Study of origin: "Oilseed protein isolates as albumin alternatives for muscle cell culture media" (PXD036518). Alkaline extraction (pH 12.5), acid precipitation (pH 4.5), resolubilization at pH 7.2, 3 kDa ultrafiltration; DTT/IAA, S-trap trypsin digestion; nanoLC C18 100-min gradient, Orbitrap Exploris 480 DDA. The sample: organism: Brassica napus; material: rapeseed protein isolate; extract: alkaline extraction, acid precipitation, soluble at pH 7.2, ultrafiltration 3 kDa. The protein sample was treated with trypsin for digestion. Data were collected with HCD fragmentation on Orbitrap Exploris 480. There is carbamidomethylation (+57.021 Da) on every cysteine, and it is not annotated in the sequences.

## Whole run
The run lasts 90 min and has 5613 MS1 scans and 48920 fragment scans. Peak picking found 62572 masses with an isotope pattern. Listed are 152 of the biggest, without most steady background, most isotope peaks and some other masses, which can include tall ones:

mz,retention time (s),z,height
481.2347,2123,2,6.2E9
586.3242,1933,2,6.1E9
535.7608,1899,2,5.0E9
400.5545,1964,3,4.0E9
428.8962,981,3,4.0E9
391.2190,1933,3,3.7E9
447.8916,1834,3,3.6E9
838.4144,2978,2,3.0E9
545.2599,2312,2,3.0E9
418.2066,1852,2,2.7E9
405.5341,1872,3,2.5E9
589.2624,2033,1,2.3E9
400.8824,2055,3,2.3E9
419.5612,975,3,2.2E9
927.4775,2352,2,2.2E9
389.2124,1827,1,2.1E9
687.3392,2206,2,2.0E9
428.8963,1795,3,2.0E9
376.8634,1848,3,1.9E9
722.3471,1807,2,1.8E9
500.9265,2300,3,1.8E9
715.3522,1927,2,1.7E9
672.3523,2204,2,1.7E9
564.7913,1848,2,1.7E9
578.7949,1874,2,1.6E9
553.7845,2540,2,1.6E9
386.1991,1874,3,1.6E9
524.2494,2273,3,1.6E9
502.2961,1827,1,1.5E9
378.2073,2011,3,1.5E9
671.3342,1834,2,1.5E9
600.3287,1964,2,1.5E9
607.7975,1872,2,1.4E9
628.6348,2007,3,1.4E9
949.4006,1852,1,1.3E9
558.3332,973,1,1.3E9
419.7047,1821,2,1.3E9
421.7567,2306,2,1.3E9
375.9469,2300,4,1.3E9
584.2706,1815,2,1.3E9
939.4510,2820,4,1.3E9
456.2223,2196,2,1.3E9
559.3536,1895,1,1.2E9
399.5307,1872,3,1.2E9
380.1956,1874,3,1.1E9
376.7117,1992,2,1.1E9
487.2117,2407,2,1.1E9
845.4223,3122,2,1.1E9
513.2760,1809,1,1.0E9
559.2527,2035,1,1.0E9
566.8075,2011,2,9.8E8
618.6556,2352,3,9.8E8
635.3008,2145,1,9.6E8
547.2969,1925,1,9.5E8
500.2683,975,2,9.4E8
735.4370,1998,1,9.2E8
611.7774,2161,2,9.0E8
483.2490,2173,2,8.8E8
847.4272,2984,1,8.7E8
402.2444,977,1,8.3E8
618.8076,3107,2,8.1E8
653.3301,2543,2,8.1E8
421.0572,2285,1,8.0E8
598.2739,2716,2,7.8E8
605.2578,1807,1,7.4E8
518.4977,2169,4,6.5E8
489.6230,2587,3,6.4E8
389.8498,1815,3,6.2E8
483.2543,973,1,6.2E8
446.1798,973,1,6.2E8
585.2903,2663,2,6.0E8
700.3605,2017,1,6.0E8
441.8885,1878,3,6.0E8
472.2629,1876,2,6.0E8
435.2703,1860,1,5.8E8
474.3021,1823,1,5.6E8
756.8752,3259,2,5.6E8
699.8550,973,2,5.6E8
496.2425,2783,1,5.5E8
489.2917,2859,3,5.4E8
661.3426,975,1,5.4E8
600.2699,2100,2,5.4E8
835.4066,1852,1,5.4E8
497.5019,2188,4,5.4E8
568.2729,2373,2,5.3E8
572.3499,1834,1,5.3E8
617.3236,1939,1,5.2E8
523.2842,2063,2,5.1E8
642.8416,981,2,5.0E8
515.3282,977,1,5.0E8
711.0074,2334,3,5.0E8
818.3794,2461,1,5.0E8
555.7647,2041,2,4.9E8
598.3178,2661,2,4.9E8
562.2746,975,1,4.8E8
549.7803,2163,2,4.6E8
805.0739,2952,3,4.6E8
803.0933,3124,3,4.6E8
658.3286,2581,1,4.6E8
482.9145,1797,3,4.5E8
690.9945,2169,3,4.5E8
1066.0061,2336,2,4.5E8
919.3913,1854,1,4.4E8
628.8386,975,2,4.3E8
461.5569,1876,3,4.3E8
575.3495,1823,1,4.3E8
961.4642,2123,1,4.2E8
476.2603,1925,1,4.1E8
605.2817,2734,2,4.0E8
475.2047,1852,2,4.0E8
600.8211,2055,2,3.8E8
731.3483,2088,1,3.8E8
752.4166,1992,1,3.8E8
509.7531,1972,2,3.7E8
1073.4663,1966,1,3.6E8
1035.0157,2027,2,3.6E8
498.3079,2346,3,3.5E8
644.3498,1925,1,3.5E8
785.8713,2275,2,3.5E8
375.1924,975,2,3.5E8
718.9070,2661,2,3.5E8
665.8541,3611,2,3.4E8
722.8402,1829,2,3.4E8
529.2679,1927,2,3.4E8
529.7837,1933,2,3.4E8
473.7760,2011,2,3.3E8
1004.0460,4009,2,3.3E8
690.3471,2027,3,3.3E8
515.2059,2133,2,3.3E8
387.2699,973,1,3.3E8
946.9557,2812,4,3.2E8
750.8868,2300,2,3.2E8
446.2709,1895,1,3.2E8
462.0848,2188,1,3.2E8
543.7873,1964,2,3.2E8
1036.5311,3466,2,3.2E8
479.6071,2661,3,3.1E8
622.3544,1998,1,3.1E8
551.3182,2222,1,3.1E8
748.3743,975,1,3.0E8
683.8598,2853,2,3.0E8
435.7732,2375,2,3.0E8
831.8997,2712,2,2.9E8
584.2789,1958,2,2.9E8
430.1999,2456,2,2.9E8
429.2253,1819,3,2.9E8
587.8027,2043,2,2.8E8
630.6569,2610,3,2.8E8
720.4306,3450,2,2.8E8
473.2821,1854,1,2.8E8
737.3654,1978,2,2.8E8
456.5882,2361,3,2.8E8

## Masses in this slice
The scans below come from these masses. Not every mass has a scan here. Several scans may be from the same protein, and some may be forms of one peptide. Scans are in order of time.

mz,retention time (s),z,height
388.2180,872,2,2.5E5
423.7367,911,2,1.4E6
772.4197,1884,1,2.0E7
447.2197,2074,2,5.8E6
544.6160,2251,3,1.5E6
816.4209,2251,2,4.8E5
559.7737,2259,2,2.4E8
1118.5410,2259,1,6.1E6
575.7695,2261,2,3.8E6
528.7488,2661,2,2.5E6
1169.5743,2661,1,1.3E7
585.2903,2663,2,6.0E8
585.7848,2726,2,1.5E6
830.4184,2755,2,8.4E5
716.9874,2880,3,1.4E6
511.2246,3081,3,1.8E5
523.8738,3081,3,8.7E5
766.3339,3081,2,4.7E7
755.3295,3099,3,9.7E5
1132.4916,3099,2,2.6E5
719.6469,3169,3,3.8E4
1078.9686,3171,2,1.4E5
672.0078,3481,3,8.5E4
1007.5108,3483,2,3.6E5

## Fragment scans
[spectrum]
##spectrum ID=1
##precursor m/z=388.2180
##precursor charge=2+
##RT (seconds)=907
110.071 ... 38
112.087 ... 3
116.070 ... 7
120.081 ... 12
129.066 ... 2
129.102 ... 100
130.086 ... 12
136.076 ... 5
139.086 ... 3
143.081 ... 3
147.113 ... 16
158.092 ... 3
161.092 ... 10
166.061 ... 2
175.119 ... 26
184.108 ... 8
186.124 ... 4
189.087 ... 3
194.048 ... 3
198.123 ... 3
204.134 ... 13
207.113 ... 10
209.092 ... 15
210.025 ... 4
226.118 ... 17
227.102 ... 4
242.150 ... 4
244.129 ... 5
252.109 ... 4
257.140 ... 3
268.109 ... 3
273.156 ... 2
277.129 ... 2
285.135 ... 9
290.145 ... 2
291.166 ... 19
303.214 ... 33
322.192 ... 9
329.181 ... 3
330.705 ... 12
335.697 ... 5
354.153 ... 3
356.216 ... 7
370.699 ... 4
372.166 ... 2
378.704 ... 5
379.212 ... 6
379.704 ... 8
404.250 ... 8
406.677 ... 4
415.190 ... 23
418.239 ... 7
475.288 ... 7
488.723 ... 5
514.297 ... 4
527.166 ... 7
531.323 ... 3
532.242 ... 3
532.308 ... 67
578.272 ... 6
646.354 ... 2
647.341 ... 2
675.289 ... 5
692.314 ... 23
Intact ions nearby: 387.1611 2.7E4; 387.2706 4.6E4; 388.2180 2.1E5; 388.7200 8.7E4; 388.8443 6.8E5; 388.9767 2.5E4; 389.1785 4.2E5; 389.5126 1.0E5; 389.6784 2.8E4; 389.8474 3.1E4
Annotation: 147.113 is y1 | 204.134 is y2 | 291.166 is y3 | 404.250 is y4 | 475.288 is y5 | 532.308 is y6 | 330.705 is y7²⁺ | 244.129 is b2 | 129.102 is y1-H2O | 130.086 is y1-NH3 | 186.124 is y2-H2O | 514.297 is y6-H2O | 322.192 is y7-NH3²⁺ | 226.118 is b2-H2O | 227.102 is b2-NH3 | 273.156 is a3 | 379.212 is parent-H2O²⁺ | 379.704 is parent-NH3²⁺ | 242.150 is int(GAL) | 329.181 is int(GALS)
Proposed sequence: DKGALSGK
Estimated probability: 99%
Competing matches: -

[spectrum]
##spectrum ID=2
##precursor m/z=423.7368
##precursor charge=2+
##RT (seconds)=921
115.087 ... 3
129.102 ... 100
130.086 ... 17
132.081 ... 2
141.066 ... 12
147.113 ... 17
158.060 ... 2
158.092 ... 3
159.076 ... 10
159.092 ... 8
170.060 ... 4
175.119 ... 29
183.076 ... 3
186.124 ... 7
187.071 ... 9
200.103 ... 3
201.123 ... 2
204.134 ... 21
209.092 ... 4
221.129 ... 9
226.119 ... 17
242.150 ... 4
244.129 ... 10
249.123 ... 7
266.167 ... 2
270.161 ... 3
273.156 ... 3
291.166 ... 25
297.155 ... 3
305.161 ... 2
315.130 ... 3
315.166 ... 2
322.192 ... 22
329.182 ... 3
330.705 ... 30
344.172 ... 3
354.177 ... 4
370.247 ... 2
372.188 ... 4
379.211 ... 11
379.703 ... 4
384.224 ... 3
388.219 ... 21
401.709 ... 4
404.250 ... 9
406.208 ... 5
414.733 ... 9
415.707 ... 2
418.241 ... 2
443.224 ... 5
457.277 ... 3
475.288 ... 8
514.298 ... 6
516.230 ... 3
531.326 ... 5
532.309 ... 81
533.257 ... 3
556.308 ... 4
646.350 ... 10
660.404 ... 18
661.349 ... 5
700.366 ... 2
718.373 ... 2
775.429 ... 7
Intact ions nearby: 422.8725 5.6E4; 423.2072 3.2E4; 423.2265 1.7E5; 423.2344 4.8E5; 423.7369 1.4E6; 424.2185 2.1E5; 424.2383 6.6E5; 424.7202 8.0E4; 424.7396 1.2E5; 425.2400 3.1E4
Relative to scan 1, this peptide measures about 71.04 Da heavier. The peaks in common include that scan's y1, y2, y3, y4, y5, y6 and y7²⁺. Shifted by that mass: that scan's b2 to 315.166 (b3 here).
Annotation: 147.113 is y1 | 204.134 is y2 | 291.166 is y3 | 404.250 is y4 | 475.288 is y5 | 532.309 is y6 | 660.404 is y7 | 330.705 is y7²⁺ | 775.429 is y8 | 388.219 is y8²⁺ | 187.071 is b2 | 315.166 is b3 | 372.188 is b4 | 443.224 is b5 | 556.308 is b6 | 700.366 is b8 | 129.102 is y1-H2O | 130.086 is y1-NH3 | 186.124 is y2-H2O | 273.156 is y3-H2O | 457.277 is y5-H2O | 514.298 is y6-H2O | 322.192 is y7-NH3²⁺ | 379.211 is y8-H2O²⁺ | 379.703 is y8-NH3²⁺ | 297.155 is b3-H2O | 354.177 is b4-H2O | 159.076 is a2 | 414.733 is parent-H2O²⁺ | 201.123 is int(LS) | 242.150 is int(GAL) | 244.129 is int(DK) | 329.182 is int(GALS) | 370.247 is int(KGAL)
Proposed sequence: ADKGALSGK
Estimated probability: 99%
Competing matches: -

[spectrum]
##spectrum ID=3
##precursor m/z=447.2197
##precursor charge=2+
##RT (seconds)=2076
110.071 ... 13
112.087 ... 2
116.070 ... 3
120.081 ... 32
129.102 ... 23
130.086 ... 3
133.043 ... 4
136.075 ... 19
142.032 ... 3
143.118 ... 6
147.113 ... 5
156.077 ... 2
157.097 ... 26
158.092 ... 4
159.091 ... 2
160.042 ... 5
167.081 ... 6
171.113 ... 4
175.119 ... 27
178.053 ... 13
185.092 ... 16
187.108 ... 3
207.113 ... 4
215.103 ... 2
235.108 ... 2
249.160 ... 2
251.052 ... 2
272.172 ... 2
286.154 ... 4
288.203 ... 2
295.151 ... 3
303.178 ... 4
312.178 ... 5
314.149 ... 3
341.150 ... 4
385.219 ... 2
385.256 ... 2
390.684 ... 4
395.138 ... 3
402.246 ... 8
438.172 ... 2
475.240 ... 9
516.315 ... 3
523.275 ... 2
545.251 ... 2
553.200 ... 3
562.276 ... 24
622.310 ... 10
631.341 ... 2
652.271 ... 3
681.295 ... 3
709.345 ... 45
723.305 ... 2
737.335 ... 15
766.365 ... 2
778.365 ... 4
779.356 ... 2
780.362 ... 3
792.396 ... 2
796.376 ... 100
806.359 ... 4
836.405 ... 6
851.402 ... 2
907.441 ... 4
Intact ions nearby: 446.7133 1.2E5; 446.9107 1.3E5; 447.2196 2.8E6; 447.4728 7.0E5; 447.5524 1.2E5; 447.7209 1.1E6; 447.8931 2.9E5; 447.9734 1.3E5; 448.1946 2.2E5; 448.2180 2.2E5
Annotation: 175.119 is y1 | 303.178 is y2 | 402.246 is y3 | 562.276 is y4 | 709.345 is y5 | 796.376 is y6 | 185.092 is b2 | 158.092 is y1-NH3 | 286.154 is y2-NH3 | 385.219 is y3-NH3 | 545.251 is y4-NH3 | 778.365 is y6-H2O | 779.356 is y6-NH3 | 167.081 is b2-H2O | 314.149 is b3-H2O | 157.097 is a2 | 207.113 is int(SF-CO) | 235.108 is int(SF) | 395.138 is int(SFC) | 112.087 is imm(R-NH3) | 120.081 is imm(F) | 133.043 is imm(C(cam))
Proposed sequence: PSFCVQR
Estimated probability: 99%
Competing matches: -

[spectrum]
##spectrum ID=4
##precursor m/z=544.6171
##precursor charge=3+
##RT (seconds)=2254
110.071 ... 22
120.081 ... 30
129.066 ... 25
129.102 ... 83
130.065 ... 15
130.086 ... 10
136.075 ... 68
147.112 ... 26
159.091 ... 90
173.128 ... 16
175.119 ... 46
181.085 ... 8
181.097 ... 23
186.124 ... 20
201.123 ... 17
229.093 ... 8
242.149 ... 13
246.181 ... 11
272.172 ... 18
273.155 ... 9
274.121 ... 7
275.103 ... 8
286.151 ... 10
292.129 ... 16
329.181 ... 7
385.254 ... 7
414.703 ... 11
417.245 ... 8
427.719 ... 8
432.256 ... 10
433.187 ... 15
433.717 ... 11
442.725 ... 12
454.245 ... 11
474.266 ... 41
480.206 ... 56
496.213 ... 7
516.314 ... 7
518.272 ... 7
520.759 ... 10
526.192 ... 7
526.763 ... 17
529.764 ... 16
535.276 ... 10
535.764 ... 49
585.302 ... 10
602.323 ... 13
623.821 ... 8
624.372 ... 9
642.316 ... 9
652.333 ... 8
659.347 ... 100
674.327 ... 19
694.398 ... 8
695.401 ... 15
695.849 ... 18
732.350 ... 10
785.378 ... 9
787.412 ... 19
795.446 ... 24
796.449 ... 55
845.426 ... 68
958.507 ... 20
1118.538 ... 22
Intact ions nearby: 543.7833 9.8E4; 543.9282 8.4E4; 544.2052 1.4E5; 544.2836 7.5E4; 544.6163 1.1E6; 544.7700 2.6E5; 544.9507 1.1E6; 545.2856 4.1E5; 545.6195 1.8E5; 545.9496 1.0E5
Annotation: 147.112 is y1 | 246.181 is y2 | 417.245 is y4 | 474.266 is y5 | 602.323 is y6 | 659.347 is y7 | 845.426 is y8 | 958.507 is y9 | 1118.538 is y10 | 623.821 is y11²⁺ | 652.333 is y12²⁺ | 695.849 is y13²⁺ | 129.066 is b2 | 242.149 is b3 | 329.181 is b4 | 674.327 is b7 | 787.412 is b8 | 129.102 is y1-H2O | 130.086 is y1-NH3 | 585.302 is y6-NH3 | 642.316 is y7-NH3 | 414.703 is y8-NH3²⁺ | 173.128 is int(LS-CO) | 186.124 is int(GK) | 201.123 is int(LS) | 229.093 is int(GGN) | 273.155 is int(SGK) | 274.121 is int(CI) | 433.187 is int(SGKC) | 159.091 is imm(W)
Proposed sequence: GALSGKCIWGQGGNVK
Estimated probability: 99%
Competing matches: -

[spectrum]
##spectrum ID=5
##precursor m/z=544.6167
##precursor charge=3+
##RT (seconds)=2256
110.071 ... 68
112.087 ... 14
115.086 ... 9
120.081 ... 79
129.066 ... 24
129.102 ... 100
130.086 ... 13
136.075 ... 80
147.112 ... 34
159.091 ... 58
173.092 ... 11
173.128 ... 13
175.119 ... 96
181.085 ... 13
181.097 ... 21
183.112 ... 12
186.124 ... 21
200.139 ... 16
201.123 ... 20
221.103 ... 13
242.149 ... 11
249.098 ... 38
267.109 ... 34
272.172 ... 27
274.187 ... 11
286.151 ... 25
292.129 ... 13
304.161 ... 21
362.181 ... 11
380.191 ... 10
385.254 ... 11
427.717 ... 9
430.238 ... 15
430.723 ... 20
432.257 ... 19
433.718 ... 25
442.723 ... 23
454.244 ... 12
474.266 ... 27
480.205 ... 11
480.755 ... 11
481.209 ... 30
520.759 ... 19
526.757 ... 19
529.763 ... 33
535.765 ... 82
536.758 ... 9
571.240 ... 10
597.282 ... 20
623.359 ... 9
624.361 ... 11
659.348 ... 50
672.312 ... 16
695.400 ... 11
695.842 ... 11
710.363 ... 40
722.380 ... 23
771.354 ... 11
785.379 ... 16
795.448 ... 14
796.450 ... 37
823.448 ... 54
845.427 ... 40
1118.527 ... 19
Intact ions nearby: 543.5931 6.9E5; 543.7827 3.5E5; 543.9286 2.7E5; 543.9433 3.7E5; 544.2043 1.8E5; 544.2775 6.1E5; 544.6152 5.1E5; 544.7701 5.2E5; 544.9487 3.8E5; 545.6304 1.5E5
Same precursor as scan 4 and at about the same time. Shared peaks include that scan's b2, b3, y1, y5, y7, y8, y10 and y13²⁺.
Annotation: 147.112 is y1 | 474.266 is y5 | 659.348 is y7 | 845.427 is y8 | 1118.527 is y10 | 695.842 is y13²⁺ | 129.066 is b2 | 242.149 is b3 | 129.102 is y1-H2O | 130.086 is y1-NH3 | 159.091 is imm(W)
Proposed sequence: GALSGKCIWGQGGNVK
Estimated probability: 90%
Competing matches: -

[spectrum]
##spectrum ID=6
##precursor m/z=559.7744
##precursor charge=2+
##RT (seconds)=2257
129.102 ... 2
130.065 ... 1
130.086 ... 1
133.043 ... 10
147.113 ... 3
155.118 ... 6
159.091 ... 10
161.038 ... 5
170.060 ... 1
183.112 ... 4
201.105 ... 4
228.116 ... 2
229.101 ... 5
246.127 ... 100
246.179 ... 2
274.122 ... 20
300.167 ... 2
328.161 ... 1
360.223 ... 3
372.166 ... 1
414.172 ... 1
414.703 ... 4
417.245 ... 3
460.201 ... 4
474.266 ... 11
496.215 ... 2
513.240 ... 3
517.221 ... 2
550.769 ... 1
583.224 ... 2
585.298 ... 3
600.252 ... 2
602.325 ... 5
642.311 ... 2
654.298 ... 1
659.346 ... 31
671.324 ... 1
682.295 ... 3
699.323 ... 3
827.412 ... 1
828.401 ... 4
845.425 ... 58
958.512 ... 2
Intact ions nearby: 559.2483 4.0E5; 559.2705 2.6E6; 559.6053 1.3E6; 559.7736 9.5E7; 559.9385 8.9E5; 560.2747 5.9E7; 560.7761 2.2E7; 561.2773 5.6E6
Relative to scan 5, the neutral mass is about 513.29 Da lighter. The peaks in common include that scan's y1, y5, y7 and y8.
Annotation: 147.113 is y1 | 246.179 is y2 | 360.223 is y3 | 417.245 is y4 | 474.266 is y5 | 602.325 is y6 | 659.346 is y7 | 845.425 is y8 | 958.512 is y9 | 274.122 is b2 | 460.201 is b3 | 517.221 is b4 | 129.102 is y1-H2O | 130.086 is y1-NH3 | 585.298 is y6-NH3 | 828.401 is y8-NH3 | 414.703 is y8-NH3²⁺ | 133.043 is a1 | 246.127 is a2 | 550.769 is parent-H2O²⁺ | 328.161 is int(GGNV) | 372.166 is int(WGQ) | 159.091 is imm(W)
Proposed sequence: CIWGQGGNVK
Estimated probability: 99%
Competing matches: -

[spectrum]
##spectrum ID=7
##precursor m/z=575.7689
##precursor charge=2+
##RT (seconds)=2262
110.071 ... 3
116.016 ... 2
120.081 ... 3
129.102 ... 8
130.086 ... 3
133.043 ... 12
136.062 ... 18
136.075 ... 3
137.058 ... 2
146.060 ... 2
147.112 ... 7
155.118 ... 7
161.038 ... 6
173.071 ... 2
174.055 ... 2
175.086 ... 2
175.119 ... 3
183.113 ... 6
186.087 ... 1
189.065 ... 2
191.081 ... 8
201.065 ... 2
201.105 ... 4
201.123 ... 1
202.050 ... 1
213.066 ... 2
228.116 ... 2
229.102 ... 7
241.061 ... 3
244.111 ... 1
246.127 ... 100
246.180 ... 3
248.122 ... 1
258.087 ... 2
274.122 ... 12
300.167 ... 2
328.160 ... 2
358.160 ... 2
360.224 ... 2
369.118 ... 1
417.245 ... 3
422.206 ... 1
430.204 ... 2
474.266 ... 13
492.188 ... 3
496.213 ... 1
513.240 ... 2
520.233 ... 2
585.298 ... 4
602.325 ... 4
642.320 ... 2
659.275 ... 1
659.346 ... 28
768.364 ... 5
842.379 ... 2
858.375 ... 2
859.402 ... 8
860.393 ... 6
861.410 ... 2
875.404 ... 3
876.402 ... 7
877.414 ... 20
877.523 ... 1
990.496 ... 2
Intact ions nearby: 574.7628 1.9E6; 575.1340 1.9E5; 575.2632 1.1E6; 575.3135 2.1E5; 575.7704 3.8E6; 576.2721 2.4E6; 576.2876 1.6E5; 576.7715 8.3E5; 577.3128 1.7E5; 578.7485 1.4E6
Compared with scan 6, this peptide measures about 31.99 Da heavier. Shared peaks include that scan's b2, y1, y2, y3, y4, y5, y6 and y7. Shifted by that mass: that scan's b3 to 492.188, y8 to 877.414, y9 to 990.496.
Annotation: 147.112 is y1 | 246.180 is y2 | 360.224 is y3 | 417.245 is y4 | 474.266 is y5 | 602.325 is y6 | 659.346 is y7 | 877.414 is y8 | 990.496 is y9 | 274.122 is b2 | 492.188 is b3 | 129.102 is y1-H2O | 130.086 is y1-NH3 | 585.298 is y6-NH3 | 642.320 is y7-NH3 | 860.393 is y8-NH3 | 133.043 is a1 | 246.127 is a2 | 186.087 is int(GQ) | 328.160 is int(GGNV)
Proposed sequence: CIW(diox)GQGGNVK
Estimated probability: 90%
Competing matches: -

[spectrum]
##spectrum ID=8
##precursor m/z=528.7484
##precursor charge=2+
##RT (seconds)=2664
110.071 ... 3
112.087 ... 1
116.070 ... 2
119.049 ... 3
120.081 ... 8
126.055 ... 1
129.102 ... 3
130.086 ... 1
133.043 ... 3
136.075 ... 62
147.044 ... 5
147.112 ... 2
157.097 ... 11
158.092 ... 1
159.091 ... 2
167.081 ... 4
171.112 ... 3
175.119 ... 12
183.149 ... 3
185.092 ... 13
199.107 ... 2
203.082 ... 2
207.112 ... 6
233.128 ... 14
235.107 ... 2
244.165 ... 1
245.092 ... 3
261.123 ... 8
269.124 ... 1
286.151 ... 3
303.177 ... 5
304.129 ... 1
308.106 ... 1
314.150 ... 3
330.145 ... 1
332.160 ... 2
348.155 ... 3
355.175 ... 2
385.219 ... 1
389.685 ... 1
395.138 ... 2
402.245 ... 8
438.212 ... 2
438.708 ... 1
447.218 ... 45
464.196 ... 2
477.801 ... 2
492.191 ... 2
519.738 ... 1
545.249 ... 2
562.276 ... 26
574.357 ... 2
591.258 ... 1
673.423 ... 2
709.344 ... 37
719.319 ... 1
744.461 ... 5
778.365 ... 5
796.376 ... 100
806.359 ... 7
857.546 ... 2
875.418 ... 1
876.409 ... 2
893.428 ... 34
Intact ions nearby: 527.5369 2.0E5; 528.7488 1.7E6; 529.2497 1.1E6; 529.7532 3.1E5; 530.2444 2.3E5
Compared with scan 3, this peptide measures about 163.06 Da heavier. Shared peaks include scan 3's y1, y2, y3, y4, y5 and y6. Moved by the same mass: that scan's b2 to 348.155 (b3 here).
Annotation: 175.119 is y1 | 303.177 is y2 | 402.245 is y3 | 562.276 is y4 | 709.344 is y5 | 355.175 is y5²⁺ | 796.376 is y6 | 893.428 is y7 | 447.218 is y7²⁺ | 261.123 is b2 | 348.155 is b3 | 158.092 is y1-NH3 | 286.151 is y2-NH3 | 385.219 is y3-NH3 | 545.249 is y4-NH3 | 778.365 is y6-H2O | 389.685 is y6-H2O²⁺ | 875.418 is y7-H2O | 876.409 is y7-NH3 | 438.212 is y7-H2O²⁺ | 438.708 is y7-NH3²⁺ | 330.145 is b3-H2O | 233.128 is a2 | 157.097 is int(PS-CO) | 167.081 is int(PS-H2O) | 185.092 is int(PS) | 207.112 is int(SF-CO) | 235.107 is int(SF) | 308.106 is int(FC) | 314.150 is int(PSF-H2O) | 332.160 is int(PSF) | 395.138 is int(SFC) | 492.191 is int(PSFC) | 591.258 is int(PSFCV) | 719.319 is int(PSFCVQ) | 112.087 is imm(R-NH3) | 120.081 is imm(F) | 133.043 is imm(C(cam)) | 136.075 is imm(Y)
Proposed sequence: YPSFCVQR
Estimated probability: 99%
Competing matches: -

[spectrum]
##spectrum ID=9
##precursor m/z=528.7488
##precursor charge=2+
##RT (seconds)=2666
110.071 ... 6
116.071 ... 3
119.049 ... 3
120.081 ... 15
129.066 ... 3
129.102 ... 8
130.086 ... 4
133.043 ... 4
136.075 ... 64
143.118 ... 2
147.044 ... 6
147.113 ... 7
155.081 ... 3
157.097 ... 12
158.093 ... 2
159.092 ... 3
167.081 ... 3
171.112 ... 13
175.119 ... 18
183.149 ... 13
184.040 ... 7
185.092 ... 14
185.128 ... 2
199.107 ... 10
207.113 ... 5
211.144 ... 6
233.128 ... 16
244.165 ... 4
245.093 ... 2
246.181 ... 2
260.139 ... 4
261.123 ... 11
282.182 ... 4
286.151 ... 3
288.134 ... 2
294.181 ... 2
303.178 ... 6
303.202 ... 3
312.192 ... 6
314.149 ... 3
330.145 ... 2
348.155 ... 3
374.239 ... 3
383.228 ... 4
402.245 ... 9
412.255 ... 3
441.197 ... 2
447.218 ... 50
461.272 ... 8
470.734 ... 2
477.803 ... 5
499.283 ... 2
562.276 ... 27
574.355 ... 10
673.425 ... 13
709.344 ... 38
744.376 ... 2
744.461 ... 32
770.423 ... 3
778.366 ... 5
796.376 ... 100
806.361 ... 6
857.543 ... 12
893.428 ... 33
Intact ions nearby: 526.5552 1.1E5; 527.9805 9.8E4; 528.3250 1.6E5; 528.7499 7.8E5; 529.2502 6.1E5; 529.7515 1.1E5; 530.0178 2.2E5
Same precursor as scan 8 and at about the same time. The peaks in common include that scan's y1, y2, y3, y4, y5, y6, y7 and y7²⁺.
Annotation: 175.119 is y1 | 303.178 is y2 | 402.245 is y3 | 562.276 is y4 | 709.344 is y5 | 796.376 is y6 | 893.428 is y7 | 447.218 is y7²⁺ | 261.123 is b2 | 348.155 is b3 | 158.093 is y1-NH3 | 286.151 is y2-NH3 | 778.366 is y6-H2O | 330.145 is b3-H2O | 233.128 is a2 | 157.097 is int(PS-CO) | 167.081 is int(PS-H2O) | 185.092 is int(PS) | 120.081 is imm(F) | 133.043 is imm(C(cam)) | 136.075 is imm(Y)
Proposed sequence: YPSFCVQR
Estimated probability: 99%
Competing matches: -

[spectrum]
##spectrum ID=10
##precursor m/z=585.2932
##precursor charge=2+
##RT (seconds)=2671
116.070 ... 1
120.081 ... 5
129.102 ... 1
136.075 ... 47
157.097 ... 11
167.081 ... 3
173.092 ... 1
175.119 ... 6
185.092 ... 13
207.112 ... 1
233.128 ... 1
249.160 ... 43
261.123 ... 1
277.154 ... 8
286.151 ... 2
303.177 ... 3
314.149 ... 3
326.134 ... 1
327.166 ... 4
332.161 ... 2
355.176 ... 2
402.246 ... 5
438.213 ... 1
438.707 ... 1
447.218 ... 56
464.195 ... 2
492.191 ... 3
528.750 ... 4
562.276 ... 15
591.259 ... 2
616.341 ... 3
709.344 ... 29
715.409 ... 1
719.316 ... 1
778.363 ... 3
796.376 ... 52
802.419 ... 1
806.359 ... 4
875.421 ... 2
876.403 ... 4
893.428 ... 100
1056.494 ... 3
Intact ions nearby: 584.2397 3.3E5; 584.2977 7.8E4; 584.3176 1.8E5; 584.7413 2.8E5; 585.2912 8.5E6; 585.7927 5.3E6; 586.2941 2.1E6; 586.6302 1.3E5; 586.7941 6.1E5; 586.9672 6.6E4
Relative to scan 9, this peptide measures about 113.09 Da heavier. The peaks in common include that scan's y1, y2, y3, y4, y5, y6, y7 and y7²⁺.
Annotation: 175.119 is y1 | 303.177 is y2 | 402.246 is y3 | 562.276 is y4 | 709.344 is y5 | 355.176 is y5²⁺ | 796.376 is y6 | 893.428 is y7 | 447.218 is y7²⁺ | 1056.494 is y8 | 528.750 is y8²⁺ | 277.154 is b2 | 286.151 is y2-NH3 | 778.363 is y6-H2O | 875.421 is y7-H2O | 876.403 is y7-NH3 | 438.213 is y7-H2O²⁺ | 438.707 is y7-NH3²⁺ | 249.160 is a2 | 157.097 is int(PS-CO) | 167.081 is int(PS-H2O) | 185.092 is int(PS) | 233.128 is int(YP-CO) | 261.123 is int(YP) | 314.149 is int(PSF-H2O) | 332.161 is int(PSF) | 492.191 is int(PSFC) | 591.259 is int(PSFCV) | 719.316 is int(PSFCVQ) | 120.081 is imm(F) | 136.075 is imm(Y)
Proposed sequence: IYPSFCVQR
Estimated probability: 99%
Competing matches: -

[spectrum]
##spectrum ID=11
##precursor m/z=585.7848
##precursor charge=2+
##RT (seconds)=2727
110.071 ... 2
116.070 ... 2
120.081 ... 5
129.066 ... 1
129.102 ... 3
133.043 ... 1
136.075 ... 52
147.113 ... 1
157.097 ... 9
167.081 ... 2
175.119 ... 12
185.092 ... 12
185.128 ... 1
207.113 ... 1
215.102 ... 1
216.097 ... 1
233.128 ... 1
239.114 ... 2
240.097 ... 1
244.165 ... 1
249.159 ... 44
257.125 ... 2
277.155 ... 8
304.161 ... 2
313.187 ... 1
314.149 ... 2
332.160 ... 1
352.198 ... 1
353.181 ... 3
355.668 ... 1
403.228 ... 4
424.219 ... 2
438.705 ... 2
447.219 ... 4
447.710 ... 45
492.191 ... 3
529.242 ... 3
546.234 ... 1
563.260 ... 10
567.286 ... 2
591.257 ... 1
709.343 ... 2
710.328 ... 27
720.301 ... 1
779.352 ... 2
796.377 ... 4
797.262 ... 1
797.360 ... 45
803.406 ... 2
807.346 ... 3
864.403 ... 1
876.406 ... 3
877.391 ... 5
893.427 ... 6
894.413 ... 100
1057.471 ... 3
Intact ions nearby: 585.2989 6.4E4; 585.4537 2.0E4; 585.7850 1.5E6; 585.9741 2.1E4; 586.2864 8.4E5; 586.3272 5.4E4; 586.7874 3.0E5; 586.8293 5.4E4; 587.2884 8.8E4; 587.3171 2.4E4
Relative to scan 10, this peptide measures about 0.98 Da heavier. Shared peaks include scan 10's b2 and y1. Shifted by that mass, divided by the ion's charge: that scan's y2 to 304.161, y3 to 403.228, y4 to 563.260, y5 to 710.328, y5²⁺ to 355.668.
Annotation: 175.119 is y1 | 304.161 is y2 | 403.228 is y3 | 563.260 is y4 | 710.328 is y5 | 355.668 is y5²⁺ | 797.360 is y6 | 894.413 is y7 | 447.710 is y7²⁺ | 1057.471 is y8 | 529.242 is y8²⁺ | 277.155 is b2 | 546.234 is y4-NH3 | 779.352 is y6-H2O | 876.406 is y7-H2O | 877.391 is y7-NH3 | 438.705 is y7-H2O²⁺ | 249.159 is a2 | 157.097 is int(PS-CO) | 167.081 is int(PS-H2O) | 185.092 is int(PS) | 314.149 is int(PSF-H2O) | 332.160 is int(PSF) | 492.191 is int(PSFC) | 591.257 is int(PSFCV) | 720.301 is int(PSFCVQ(deam)) | 120.081 is imm(F) | 133.043 is imm(C(cam)) | 136.075 is imm(Y)
Proposed sequence: IYPSFCVQ(deam)R
Estimated probability: 99%
Competing matches: -

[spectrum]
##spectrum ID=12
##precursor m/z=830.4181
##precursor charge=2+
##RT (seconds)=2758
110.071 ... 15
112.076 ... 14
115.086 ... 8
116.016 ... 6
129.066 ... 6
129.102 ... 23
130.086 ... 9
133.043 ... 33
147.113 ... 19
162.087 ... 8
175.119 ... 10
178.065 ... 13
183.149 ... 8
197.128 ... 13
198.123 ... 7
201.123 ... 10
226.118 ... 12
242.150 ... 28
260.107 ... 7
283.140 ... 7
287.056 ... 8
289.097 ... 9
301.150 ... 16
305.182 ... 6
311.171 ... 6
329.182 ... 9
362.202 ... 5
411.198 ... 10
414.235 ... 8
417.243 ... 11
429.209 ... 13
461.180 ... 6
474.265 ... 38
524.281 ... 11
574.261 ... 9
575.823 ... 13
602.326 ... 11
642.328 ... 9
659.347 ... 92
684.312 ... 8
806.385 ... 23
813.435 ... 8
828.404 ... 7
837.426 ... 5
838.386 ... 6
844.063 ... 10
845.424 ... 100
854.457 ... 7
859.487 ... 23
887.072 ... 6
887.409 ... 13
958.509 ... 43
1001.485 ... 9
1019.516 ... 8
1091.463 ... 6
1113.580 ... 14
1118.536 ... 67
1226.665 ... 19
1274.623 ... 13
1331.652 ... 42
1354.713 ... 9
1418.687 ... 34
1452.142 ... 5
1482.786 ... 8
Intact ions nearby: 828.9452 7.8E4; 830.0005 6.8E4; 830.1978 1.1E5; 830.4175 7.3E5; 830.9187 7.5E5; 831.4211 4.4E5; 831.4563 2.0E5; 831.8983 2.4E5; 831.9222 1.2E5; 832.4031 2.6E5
Relative to scan 4, this peptide measures about 27.99 Da heavier. The peaks in common include that scan's y1, y4, y5, y6, y7, y8, y9 and y10.
Annotation: 147.113 is y1 | 417.243 is y4 | 474.265 is y5 | 602.326 is y6 | 659.347 is y7 | 845.424 is y8 | 958.509 is y9 | 1118.536 is y10 | 1274.623 is y11 | 1331.652 is y12 | 1418.687 is y13 | 129.066 is b2 | 242.150 is b3 | 329.182 is b4 | 1001.485 is b9 | 129.102 is y1-H2O | 130.086 is y1-NH3 | 828.404 is y8-NH3 | 311.171 is b4-H2O | 524.281 is b6-H2O | 684.312 is b7-H2O | 201.123 is int(LS) | 283.140 is int(SGK(fo)-H2O) | 301.150 is int(SGK(fo)) | 414.235 is int(LSGK(fo)) | 461.180 is int(SGK(fo)C) | 133.043 is imm(C(cam))
Proposed sequence: GALSGK(fo)CIWGQGGNVK
Estimated probability: 90%
Competing matches: -

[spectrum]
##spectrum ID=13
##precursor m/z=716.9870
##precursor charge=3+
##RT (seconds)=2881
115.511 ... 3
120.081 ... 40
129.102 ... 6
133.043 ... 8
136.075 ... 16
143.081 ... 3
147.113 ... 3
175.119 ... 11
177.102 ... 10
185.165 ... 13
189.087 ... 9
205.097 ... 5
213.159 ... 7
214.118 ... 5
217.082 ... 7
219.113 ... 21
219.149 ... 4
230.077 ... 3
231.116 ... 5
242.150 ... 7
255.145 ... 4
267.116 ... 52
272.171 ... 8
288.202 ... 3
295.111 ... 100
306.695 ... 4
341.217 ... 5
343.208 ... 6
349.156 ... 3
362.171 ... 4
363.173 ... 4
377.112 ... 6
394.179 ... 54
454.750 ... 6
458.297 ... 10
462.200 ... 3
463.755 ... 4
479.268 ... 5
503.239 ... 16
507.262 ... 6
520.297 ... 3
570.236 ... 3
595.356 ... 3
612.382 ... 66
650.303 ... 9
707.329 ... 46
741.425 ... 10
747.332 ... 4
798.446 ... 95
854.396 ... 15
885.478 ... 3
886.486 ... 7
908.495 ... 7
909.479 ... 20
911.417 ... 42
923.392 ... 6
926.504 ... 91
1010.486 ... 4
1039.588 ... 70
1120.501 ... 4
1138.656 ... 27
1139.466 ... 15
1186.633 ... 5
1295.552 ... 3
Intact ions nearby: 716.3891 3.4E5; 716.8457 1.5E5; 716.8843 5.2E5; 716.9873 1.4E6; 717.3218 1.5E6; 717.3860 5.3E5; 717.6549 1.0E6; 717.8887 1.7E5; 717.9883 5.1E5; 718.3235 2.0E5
Annotation: 175.119 is y1 | 272.171 is y2 | 343.208 is y3 | 503.239 is y4 | 650.303 is y5 | 707.329 is y6 | 854.396 is y7 | 911.417 is y8 | 1010.486 is y9 | 217.082 is b2 | 377.112 is b3 | 747.332 is b6 | 1139.466 is b10 | 570.236 is b10²⁺ | 1295.552 is b12 | 255.145 is y2-NH3 | 189.087 is a2 | 230.077 is int(GGD) | 120.081 is imm(F) | 133.043 is imm(C(cam)) | 136.075 is imm(Y)
Proposed sequence: SECLKEYGGDVGFGFCAPR
Estimated probability: 99%
Competing matches: -

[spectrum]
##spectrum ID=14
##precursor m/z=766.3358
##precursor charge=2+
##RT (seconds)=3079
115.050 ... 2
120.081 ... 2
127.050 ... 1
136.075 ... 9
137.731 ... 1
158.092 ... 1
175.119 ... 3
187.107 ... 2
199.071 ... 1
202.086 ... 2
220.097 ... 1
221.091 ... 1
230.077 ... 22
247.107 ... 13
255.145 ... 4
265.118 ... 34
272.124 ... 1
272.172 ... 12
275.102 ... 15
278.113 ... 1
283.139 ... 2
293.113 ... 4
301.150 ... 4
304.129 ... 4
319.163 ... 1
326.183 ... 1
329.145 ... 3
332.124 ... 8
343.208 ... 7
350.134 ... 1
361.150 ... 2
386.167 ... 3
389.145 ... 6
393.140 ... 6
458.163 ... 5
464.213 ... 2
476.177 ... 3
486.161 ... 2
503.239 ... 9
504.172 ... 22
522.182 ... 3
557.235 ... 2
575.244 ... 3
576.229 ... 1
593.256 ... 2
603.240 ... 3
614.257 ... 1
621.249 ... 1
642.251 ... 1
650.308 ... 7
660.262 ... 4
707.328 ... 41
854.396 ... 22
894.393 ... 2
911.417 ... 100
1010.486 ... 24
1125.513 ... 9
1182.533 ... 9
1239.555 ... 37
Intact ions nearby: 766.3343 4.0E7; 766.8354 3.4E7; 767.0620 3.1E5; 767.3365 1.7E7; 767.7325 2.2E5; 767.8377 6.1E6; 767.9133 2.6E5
Against scan 13, the neutral mass is about 617.28 Da lighter. Shared peaks include that scan's y2, y3, y4, y5, y6, y7, y8 and y9. Shifted by that mass: that scan's b10 to 522.182 (b5 here).
Annotation: 175.119 is y1 | 272.172 is y2 | 343.208 is y3 | 503.239 is y4 | 650.308 is y5 | 707.328 is y6 | 854.396 is y7 | 911.417 is y8 | 1010.486 is y9 | 1125.513 is y10 | 1182.533 is y11 | 1239.555 is y12 | 293.113 is b2 | 350.134 is b3 | 522.182 is b5 | 621.249 is b6 | 158.092 is y1-NH3 | 255.145 is y2-NH3 | 326.183 is y3-NH3 | 894.393 is y8-NH3 | 275.102 is b2-H2O | 332.124 is b3-H2O | 389.145 is b4-H2O | 504.172 is b5-H2O | 603.240 is b6-H2O | 660.262 is b7-H2O | 265.118 is a2 | 593.256 is a6 | 115.050 is int(GG) | 221.091 is int(YG) | 230.077 is int(GGD) | 272.124 is int(GDV) | 278.113 is int(YGG) | 329.145 is int(GGDV) | 393.140 is int(YGGD) | 120.081 is imm(F) | 136.075 is imm(Y)
Proposed sequence: EYGGDVGFGFCAPR
Estimated probability: 99%
Competing matches: -

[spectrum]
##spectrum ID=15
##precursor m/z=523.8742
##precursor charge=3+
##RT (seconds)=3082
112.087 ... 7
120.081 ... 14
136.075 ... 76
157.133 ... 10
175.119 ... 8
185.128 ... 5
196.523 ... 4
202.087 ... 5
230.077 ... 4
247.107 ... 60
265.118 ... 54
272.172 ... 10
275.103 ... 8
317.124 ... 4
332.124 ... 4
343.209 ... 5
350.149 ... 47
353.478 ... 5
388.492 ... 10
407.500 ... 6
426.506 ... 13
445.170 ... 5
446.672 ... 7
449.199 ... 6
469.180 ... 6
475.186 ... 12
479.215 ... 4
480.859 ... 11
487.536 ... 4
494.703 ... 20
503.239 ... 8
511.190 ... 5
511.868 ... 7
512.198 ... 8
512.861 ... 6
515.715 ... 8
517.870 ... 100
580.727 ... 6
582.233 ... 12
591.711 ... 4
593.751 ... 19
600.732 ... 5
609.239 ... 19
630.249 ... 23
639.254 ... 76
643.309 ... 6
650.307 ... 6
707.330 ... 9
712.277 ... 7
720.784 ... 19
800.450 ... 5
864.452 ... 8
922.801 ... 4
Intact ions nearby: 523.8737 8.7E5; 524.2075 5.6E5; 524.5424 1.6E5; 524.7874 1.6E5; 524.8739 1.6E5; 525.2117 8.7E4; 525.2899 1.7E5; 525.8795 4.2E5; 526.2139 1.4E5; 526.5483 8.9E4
Annotation: nothing assigned
Proposed sequence: unidentified

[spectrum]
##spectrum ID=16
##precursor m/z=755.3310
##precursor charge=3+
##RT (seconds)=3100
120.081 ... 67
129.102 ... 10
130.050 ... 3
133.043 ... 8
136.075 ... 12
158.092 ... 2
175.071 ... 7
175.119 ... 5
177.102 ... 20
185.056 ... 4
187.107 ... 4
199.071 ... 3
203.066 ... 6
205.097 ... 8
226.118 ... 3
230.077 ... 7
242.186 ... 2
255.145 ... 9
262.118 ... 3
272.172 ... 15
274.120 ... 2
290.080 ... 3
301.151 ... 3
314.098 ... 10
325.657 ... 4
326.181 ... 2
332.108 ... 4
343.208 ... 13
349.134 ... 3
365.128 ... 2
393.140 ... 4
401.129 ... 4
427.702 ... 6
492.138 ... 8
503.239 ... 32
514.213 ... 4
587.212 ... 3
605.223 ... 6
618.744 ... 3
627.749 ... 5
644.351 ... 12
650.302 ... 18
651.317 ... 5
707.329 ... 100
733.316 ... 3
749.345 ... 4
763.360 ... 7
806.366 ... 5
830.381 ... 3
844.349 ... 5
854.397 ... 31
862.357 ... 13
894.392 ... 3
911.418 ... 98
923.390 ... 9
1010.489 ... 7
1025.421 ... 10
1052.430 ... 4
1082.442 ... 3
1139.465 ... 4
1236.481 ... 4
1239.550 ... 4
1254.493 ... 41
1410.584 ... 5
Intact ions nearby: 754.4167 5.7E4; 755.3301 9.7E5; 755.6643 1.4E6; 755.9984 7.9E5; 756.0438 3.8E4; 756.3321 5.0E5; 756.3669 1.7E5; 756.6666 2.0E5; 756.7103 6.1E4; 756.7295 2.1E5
Compared with scan 13, the neutral mass is about 115.03 Da heavier. Recurring here: that scan's y2, y3, y4, y5, y6, y7, y8 and y9. Moved by the same mass, divided by the ion's charge: that scan's b2 to 332.108 (b3 here), b3 to 492.138 (b4 here), b6 to 862.357 (b7 here), b10 to 1254.493 (b11 here), b10²⁺ to 627.749 (b11²⁺ here).
Annotation: 175.119 is y1 | 272.172 is y2 | 343.208 is y3 | 503.239 is y4 | 650.302 is y5 | 325.657 is y5²⁺ | 707.329 is y6 | 854.397 is y7 | 427.702 is y7²⁺ | 911.418 is y8 | 1010.489 is y9 | 1239.550 is y12 | 830.381 is y15²⁺ | 203.066 is b2 | 332.108 is b3 | 492.138 is b4 | 605.223 is b5 | 733.316 is b6 | 862.357 is b7 | 1025.421 is b8 | 1082.442 is b9 | 1139.465 is b10 | 1254.493 is b11 | 627.749 is b11²⁺ | 1410.584 is b13 | 158.092 is y1-NH3 | 255.145 is y2-NH3 | 326.181 is y3-NH3 | 894.392 is y8-NH3 | 185.056 is b2-H2O | 314.098 is b3-H2O | 587.212 is b5-H2O | 844.349 is b7-H2O | 1236.481 is b11-H2O | 618.744 is b11-H2O²⁺ | 175.071 is a2 | 177.102 is int(GF-CO) | 205.097 is int(GF) | 230.077 is int(GGD) | 242.186 is int(LK) | 262.118 is int(GFG) | 274.120 is int(CL) | 290.080 is int(EC) | 365.128 is int(GFC) | 393.140 is int(YGGD) | 120.081 is imm(F) | 133.043 is imm(C(cam)) | 136.075 is imm(Y)
Proposed sequence: DSECLKEYGGDVGFGFCAPR
Estimated probability: 99%
Competing matches: -

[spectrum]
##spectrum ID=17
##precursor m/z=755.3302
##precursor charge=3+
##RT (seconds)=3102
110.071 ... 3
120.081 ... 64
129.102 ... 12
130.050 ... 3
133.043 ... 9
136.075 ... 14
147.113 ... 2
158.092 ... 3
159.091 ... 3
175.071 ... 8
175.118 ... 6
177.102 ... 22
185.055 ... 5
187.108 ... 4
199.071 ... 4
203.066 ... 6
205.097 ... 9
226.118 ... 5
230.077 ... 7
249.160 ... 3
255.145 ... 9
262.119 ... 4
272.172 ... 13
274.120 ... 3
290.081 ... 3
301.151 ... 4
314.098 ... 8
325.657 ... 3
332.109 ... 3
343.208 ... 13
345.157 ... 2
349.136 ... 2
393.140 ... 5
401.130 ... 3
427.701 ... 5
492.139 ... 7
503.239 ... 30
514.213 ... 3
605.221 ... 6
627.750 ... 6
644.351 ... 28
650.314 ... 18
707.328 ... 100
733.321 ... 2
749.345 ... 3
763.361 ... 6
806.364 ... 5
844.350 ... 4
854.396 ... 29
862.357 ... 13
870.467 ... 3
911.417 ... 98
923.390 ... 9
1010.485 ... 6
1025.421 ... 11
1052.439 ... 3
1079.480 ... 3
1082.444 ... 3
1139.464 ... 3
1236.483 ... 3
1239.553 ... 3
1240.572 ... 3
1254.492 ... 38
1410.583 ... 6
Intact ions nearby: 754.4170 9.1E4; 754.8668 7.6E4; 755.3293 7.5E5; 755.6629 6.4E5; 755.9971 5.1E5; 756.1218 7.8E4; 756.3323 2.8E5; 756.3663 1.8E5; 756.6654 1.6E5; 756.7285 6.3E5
Same precursor as scan 16 and at about the same time. The peaks in common include scan 16's y4, y5²⁺, y6, y7, y7²⁺, y8, y9 and y12.
Annotation: 175.118 is y1 | 272.172 is y2 | 343.208 is y3 | 503.239 is y4 | 325.657 is y5²⁺ | 707.328 is y6 | 854.396 is y7 | 427.701 is y7²⁺ | 911.417 is y8 | 1010.485 is y9 | 1239.553 is y12 | 203.066 is b2 | 332.109 is b3 | 492.139 is b4 | 605.221 is b5 | 733.321 is b6 | 862.357 is b7 | 1025.421 is b8 | 1082.444 is b9 | 1139.464 is b10 | 1254.492 is b11 | 627.750 is b11²⁺ | 1410.583 is b13 | 158.092 is y1-NH3 | 255.145 is y2-NH3 | 185.055 is b2-H2O | 314.098 is b3-H2O | 844.350 is b7-H2O | 1236.483 is b11-H2O | 175.071 is a2 | 177.102 is int(GF-CO) | 205.097 is int(GF) | 230.077 is int(GGD) | 262.119 is int(GFG) | 274.120 is int(CL) | 290.081 is int(EC) | 393.140 is int(YGGD) | 120.081 is imm(F) | 133.043 is imm(C(cam)) | 136.075 is imm(Y)
Proposed sequence: DSECLKEYGGDVGFGFCAPR
Estimated probability: 99%
Competing matches: -

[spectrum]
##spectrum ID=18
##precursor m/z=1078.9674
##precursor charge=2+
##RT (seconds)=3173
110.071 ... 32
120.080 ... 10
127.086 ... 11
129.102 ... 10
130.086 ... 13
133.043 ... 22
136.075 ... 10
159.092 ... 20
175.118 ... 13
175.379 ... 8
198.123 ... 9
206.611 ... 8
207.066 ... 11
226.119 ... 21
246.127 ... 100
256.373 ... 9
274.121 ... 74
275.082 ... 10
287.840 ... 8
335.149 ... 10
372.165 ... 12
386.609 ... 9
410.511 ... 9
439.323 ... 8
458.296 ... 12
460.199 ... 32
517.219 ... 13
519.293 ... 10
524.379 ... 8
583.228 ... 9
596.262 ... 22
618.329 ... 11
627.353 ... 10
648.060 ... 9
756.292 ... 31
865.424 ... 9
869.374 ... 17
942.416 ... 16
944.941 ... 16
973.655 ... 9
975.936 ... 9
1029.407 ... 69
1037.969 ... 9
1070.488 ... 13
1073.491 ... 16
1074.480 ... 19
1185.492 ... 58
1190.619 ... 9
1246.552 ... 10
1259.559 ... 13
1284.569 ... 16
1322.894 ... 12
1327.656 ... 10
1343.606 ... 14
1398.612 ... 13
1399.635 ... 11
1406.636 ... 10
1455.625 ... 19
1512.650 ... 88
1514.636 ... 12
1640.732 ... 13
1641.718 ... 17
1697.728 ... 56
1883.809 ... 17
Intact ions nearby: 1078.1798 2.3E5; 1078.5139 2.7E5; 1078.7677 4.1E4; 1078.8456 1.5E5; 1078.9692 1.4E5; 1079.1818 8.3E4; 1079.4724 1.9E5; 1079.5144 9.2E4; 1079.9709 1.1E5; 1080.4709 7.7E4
Relative to scan 6, this peptide measures about 1038.39 Da heavier. The peaks in common include that scan's b2, b3 and b4. Shifted by that mass: that scan's y1 to 1185.492 (y8 here), y2 to 1284.569 (y9 here), y3 to 1398.612 (y10 here), y4 to 1455.625 (y11 here), y5 to 1512.650 (y12 here).
Annotation: 175.118 is y1 | 335.149 is y2 | 596.262 is y4 | 756.292 is y5 | 869.374 is y6 | 1029.407 is y7 | 1185.492 is y8 | 1284.569 is y9 | 1398.612 is y10 | 1455.625 is y11 | 1512.650 is y12 | 1640.732 is y13 | 1697.728 is y14 | 1883.809 is y15 | 942.416 is y15²⁺ | 274.121 is b2 | 460.199 is b3 | 517.219 is b4 | 133.043 is a1 | 246.127 is a2 | 275.082 is int(CN) | 372.165 is int(WGQ) | 120.080 is imm(F) | 159.092 is imm(W)
Proposed sequence: CIWGQGGNVK(fo)CLCNFCR
Estimated probability: 90%
Competing matches: -

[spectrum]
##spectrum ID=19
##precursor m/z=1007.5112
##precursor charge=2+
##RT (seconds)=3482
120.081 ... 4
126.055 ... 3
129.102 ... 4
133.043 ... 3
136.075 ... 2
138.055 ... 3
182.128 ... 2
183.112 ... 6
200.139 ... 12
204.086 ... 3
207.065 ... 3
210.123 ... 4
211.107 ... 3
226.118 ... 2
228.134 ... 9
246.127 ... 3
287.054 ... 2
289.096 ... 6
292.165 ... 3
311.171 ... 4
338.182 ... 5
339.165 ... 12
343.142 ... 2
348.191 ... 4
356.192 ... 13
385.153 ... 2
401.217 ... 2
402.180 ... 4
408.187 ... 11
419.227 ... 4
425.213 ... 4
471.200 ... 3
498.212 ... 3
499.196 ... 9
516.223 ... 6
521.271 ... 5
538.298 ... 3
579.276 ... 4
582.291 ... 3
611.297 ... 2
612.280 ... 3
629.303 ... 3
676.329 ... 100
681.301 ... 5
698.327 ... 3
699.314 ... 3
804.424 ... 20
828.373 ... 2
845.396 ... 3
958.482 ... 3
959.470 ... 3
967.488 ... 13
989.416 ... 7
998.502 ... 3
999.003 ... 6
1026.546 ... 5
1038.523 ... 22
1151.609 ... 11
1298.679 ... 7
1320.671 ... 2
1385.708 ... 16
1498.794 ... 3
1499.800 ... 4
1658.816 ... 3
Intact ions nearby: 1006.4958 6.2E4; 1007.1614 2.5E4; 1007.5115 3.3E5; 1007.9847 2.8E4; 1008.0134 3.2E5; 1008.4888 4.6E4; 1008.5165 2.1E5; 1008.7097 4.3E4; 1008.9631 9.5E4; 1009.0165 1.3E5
Annotation: 579.276 is y6 | 676.329 is y7 | 804.424 is y8 | 967.488 is y9 | 1038.523 is y10 | 1151.609 is y11 | 1298.679 is y12 | 1385.708 is y13 | 1498.794 is y14 | 1658.816 is y15 | 228.134 is b2 | 356.192 is b3 | 516.223 is b4 | 629.303 is b5 | 210.123 is b2-H2O | 211.107 is b2-NH3 | 338.182 is b3-H2O | 339.165 is b3-NH3 | 498.212 is b4-H2O | 499.196 is b4-NH3 | 611.297 is b5-H2O | 612.280 is b5-NH3 | 698.327 is b6-H2O | 699.314 is b6-NH3 | 845.396 is b7-H2O | 958.482 is b8-H2O | 959.470 is b8-NH3 | 1320.671 is b11-H2O | 200.139 is a2 | 998.502 is parent-H2O²⁺ | 999.003 is parent-NH3²⁺ | 289.096 is int(QC) | 292.165 is int(YK) | 348.191 is int(ISF) | 402.180 is int(QCI) | 419.227 is int(SFIA) | 120.081 is imm(F) | 133.043 is imm(C(cam)) | 136.075 is imm(Y) | 1499.800 is y14 iso1
Proposed sequence: QVQCISFIAYKPPSFTGA
Estimated probability: 99%
Competing matches: -

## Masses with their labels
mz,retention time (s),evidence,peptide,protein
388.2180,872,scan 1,DKGALSGK,Uncharacterized protein (A0ABQ8A4D4)
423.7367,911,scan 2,ADKGALSGK,Uncharacterized protein (A0ABQ8A4D4)
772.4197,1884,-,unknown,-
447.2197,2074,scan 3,PSFCVQR,Uncharacterized protein (A0ABQ8A4D4)
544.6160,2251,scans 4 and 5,GALSGKCIWGQGGNVK,Uncharacterized protein (A0ABQ8A4D4)
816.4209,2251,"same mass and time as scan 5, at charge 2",GALSGKCIWGQGGNVK,Uncharacterized protein (A0ABQ8A4D4)
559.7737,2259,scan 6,CIWGQGGNVK,Uncharacterized protein (A0ABQ8A4D4)
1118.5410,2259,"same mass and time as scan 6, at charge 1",CIWGQGGNVK,Uncharacterized protein (A0ABQ8A4D4)
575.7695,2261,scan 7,CIW(diox)GQGGNVK,Uncharacterized protein (A0ABQ8A4D4)
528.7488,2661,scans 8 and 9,YPSFCVQR,Uncharacterized protein (A0ABQ8A4D4)
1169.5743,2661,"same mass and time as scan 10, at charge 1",IYPSFCVQR,Uncharacterized protein (A0ABQ8A4D4)
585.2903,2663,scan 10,IYPSFCVQR,Uncharacterized protein (A0ABQ8A4D4)
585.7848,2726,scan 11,IYPSFCVQ(deam)R,Uncharacterized protein (A0ABQ8A4D4)
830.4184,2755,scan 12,GALSGK(fo)CIWGQGGNVK,Uncharacterized protein (A0ABQ8A4D4)
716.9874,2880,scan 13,SECLKEYGGDVGFGFCAPR,Uncharacterized protein (A0ABQ8A4D4)
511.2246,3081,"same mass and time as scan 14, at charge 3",EYGGDVGFGFCAPR,Uncharacterized protein (A0ABQ8A4D4)
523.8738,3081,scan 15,unknown,-
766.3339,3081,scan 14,EYGGDVGFGFCAPR,Uncharacterized protein (A0ABQ8A4D4)
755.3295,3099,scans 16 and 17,DSECLKEYGGDVGFGFCAPR,Uncharacterized protein (A0ABQ8A4D4)
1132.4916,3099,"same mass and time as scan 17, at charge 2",DSECLKEYGGDVGFGFCAPR,Uncharacterized protein (A0ABQ8A4D4)
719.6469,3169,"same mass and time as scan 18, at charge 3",CIWGQGGNVK(fo)CLCNFCR,Uncharacterized protein (A0ABQ8A4D4)
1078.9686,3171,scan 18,CIWGQGGNVK(fo)CLCNFCR,Uncharacterized protein (A0ABQ8A4D4)
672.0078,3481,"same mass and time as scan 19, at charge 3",QVQCISFIAYKPPSFTGA,RBCS2 (or a close relative)
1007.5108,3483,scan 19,QVQCISFIAYKPPSFTGA,RBCS2 (or a close relative)

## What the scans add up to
- Scans 1, 2, 3, 4, 5, 6, 7, 8, 9, 10, 11, 12, 13, 14, 16, 17 and 18: 11 peptides of Uncharacterized protein (HID58_063467, A0ABQ8A4D4). These scans cover residues 1322-1350 and 1353-1378 of its 1388 residues.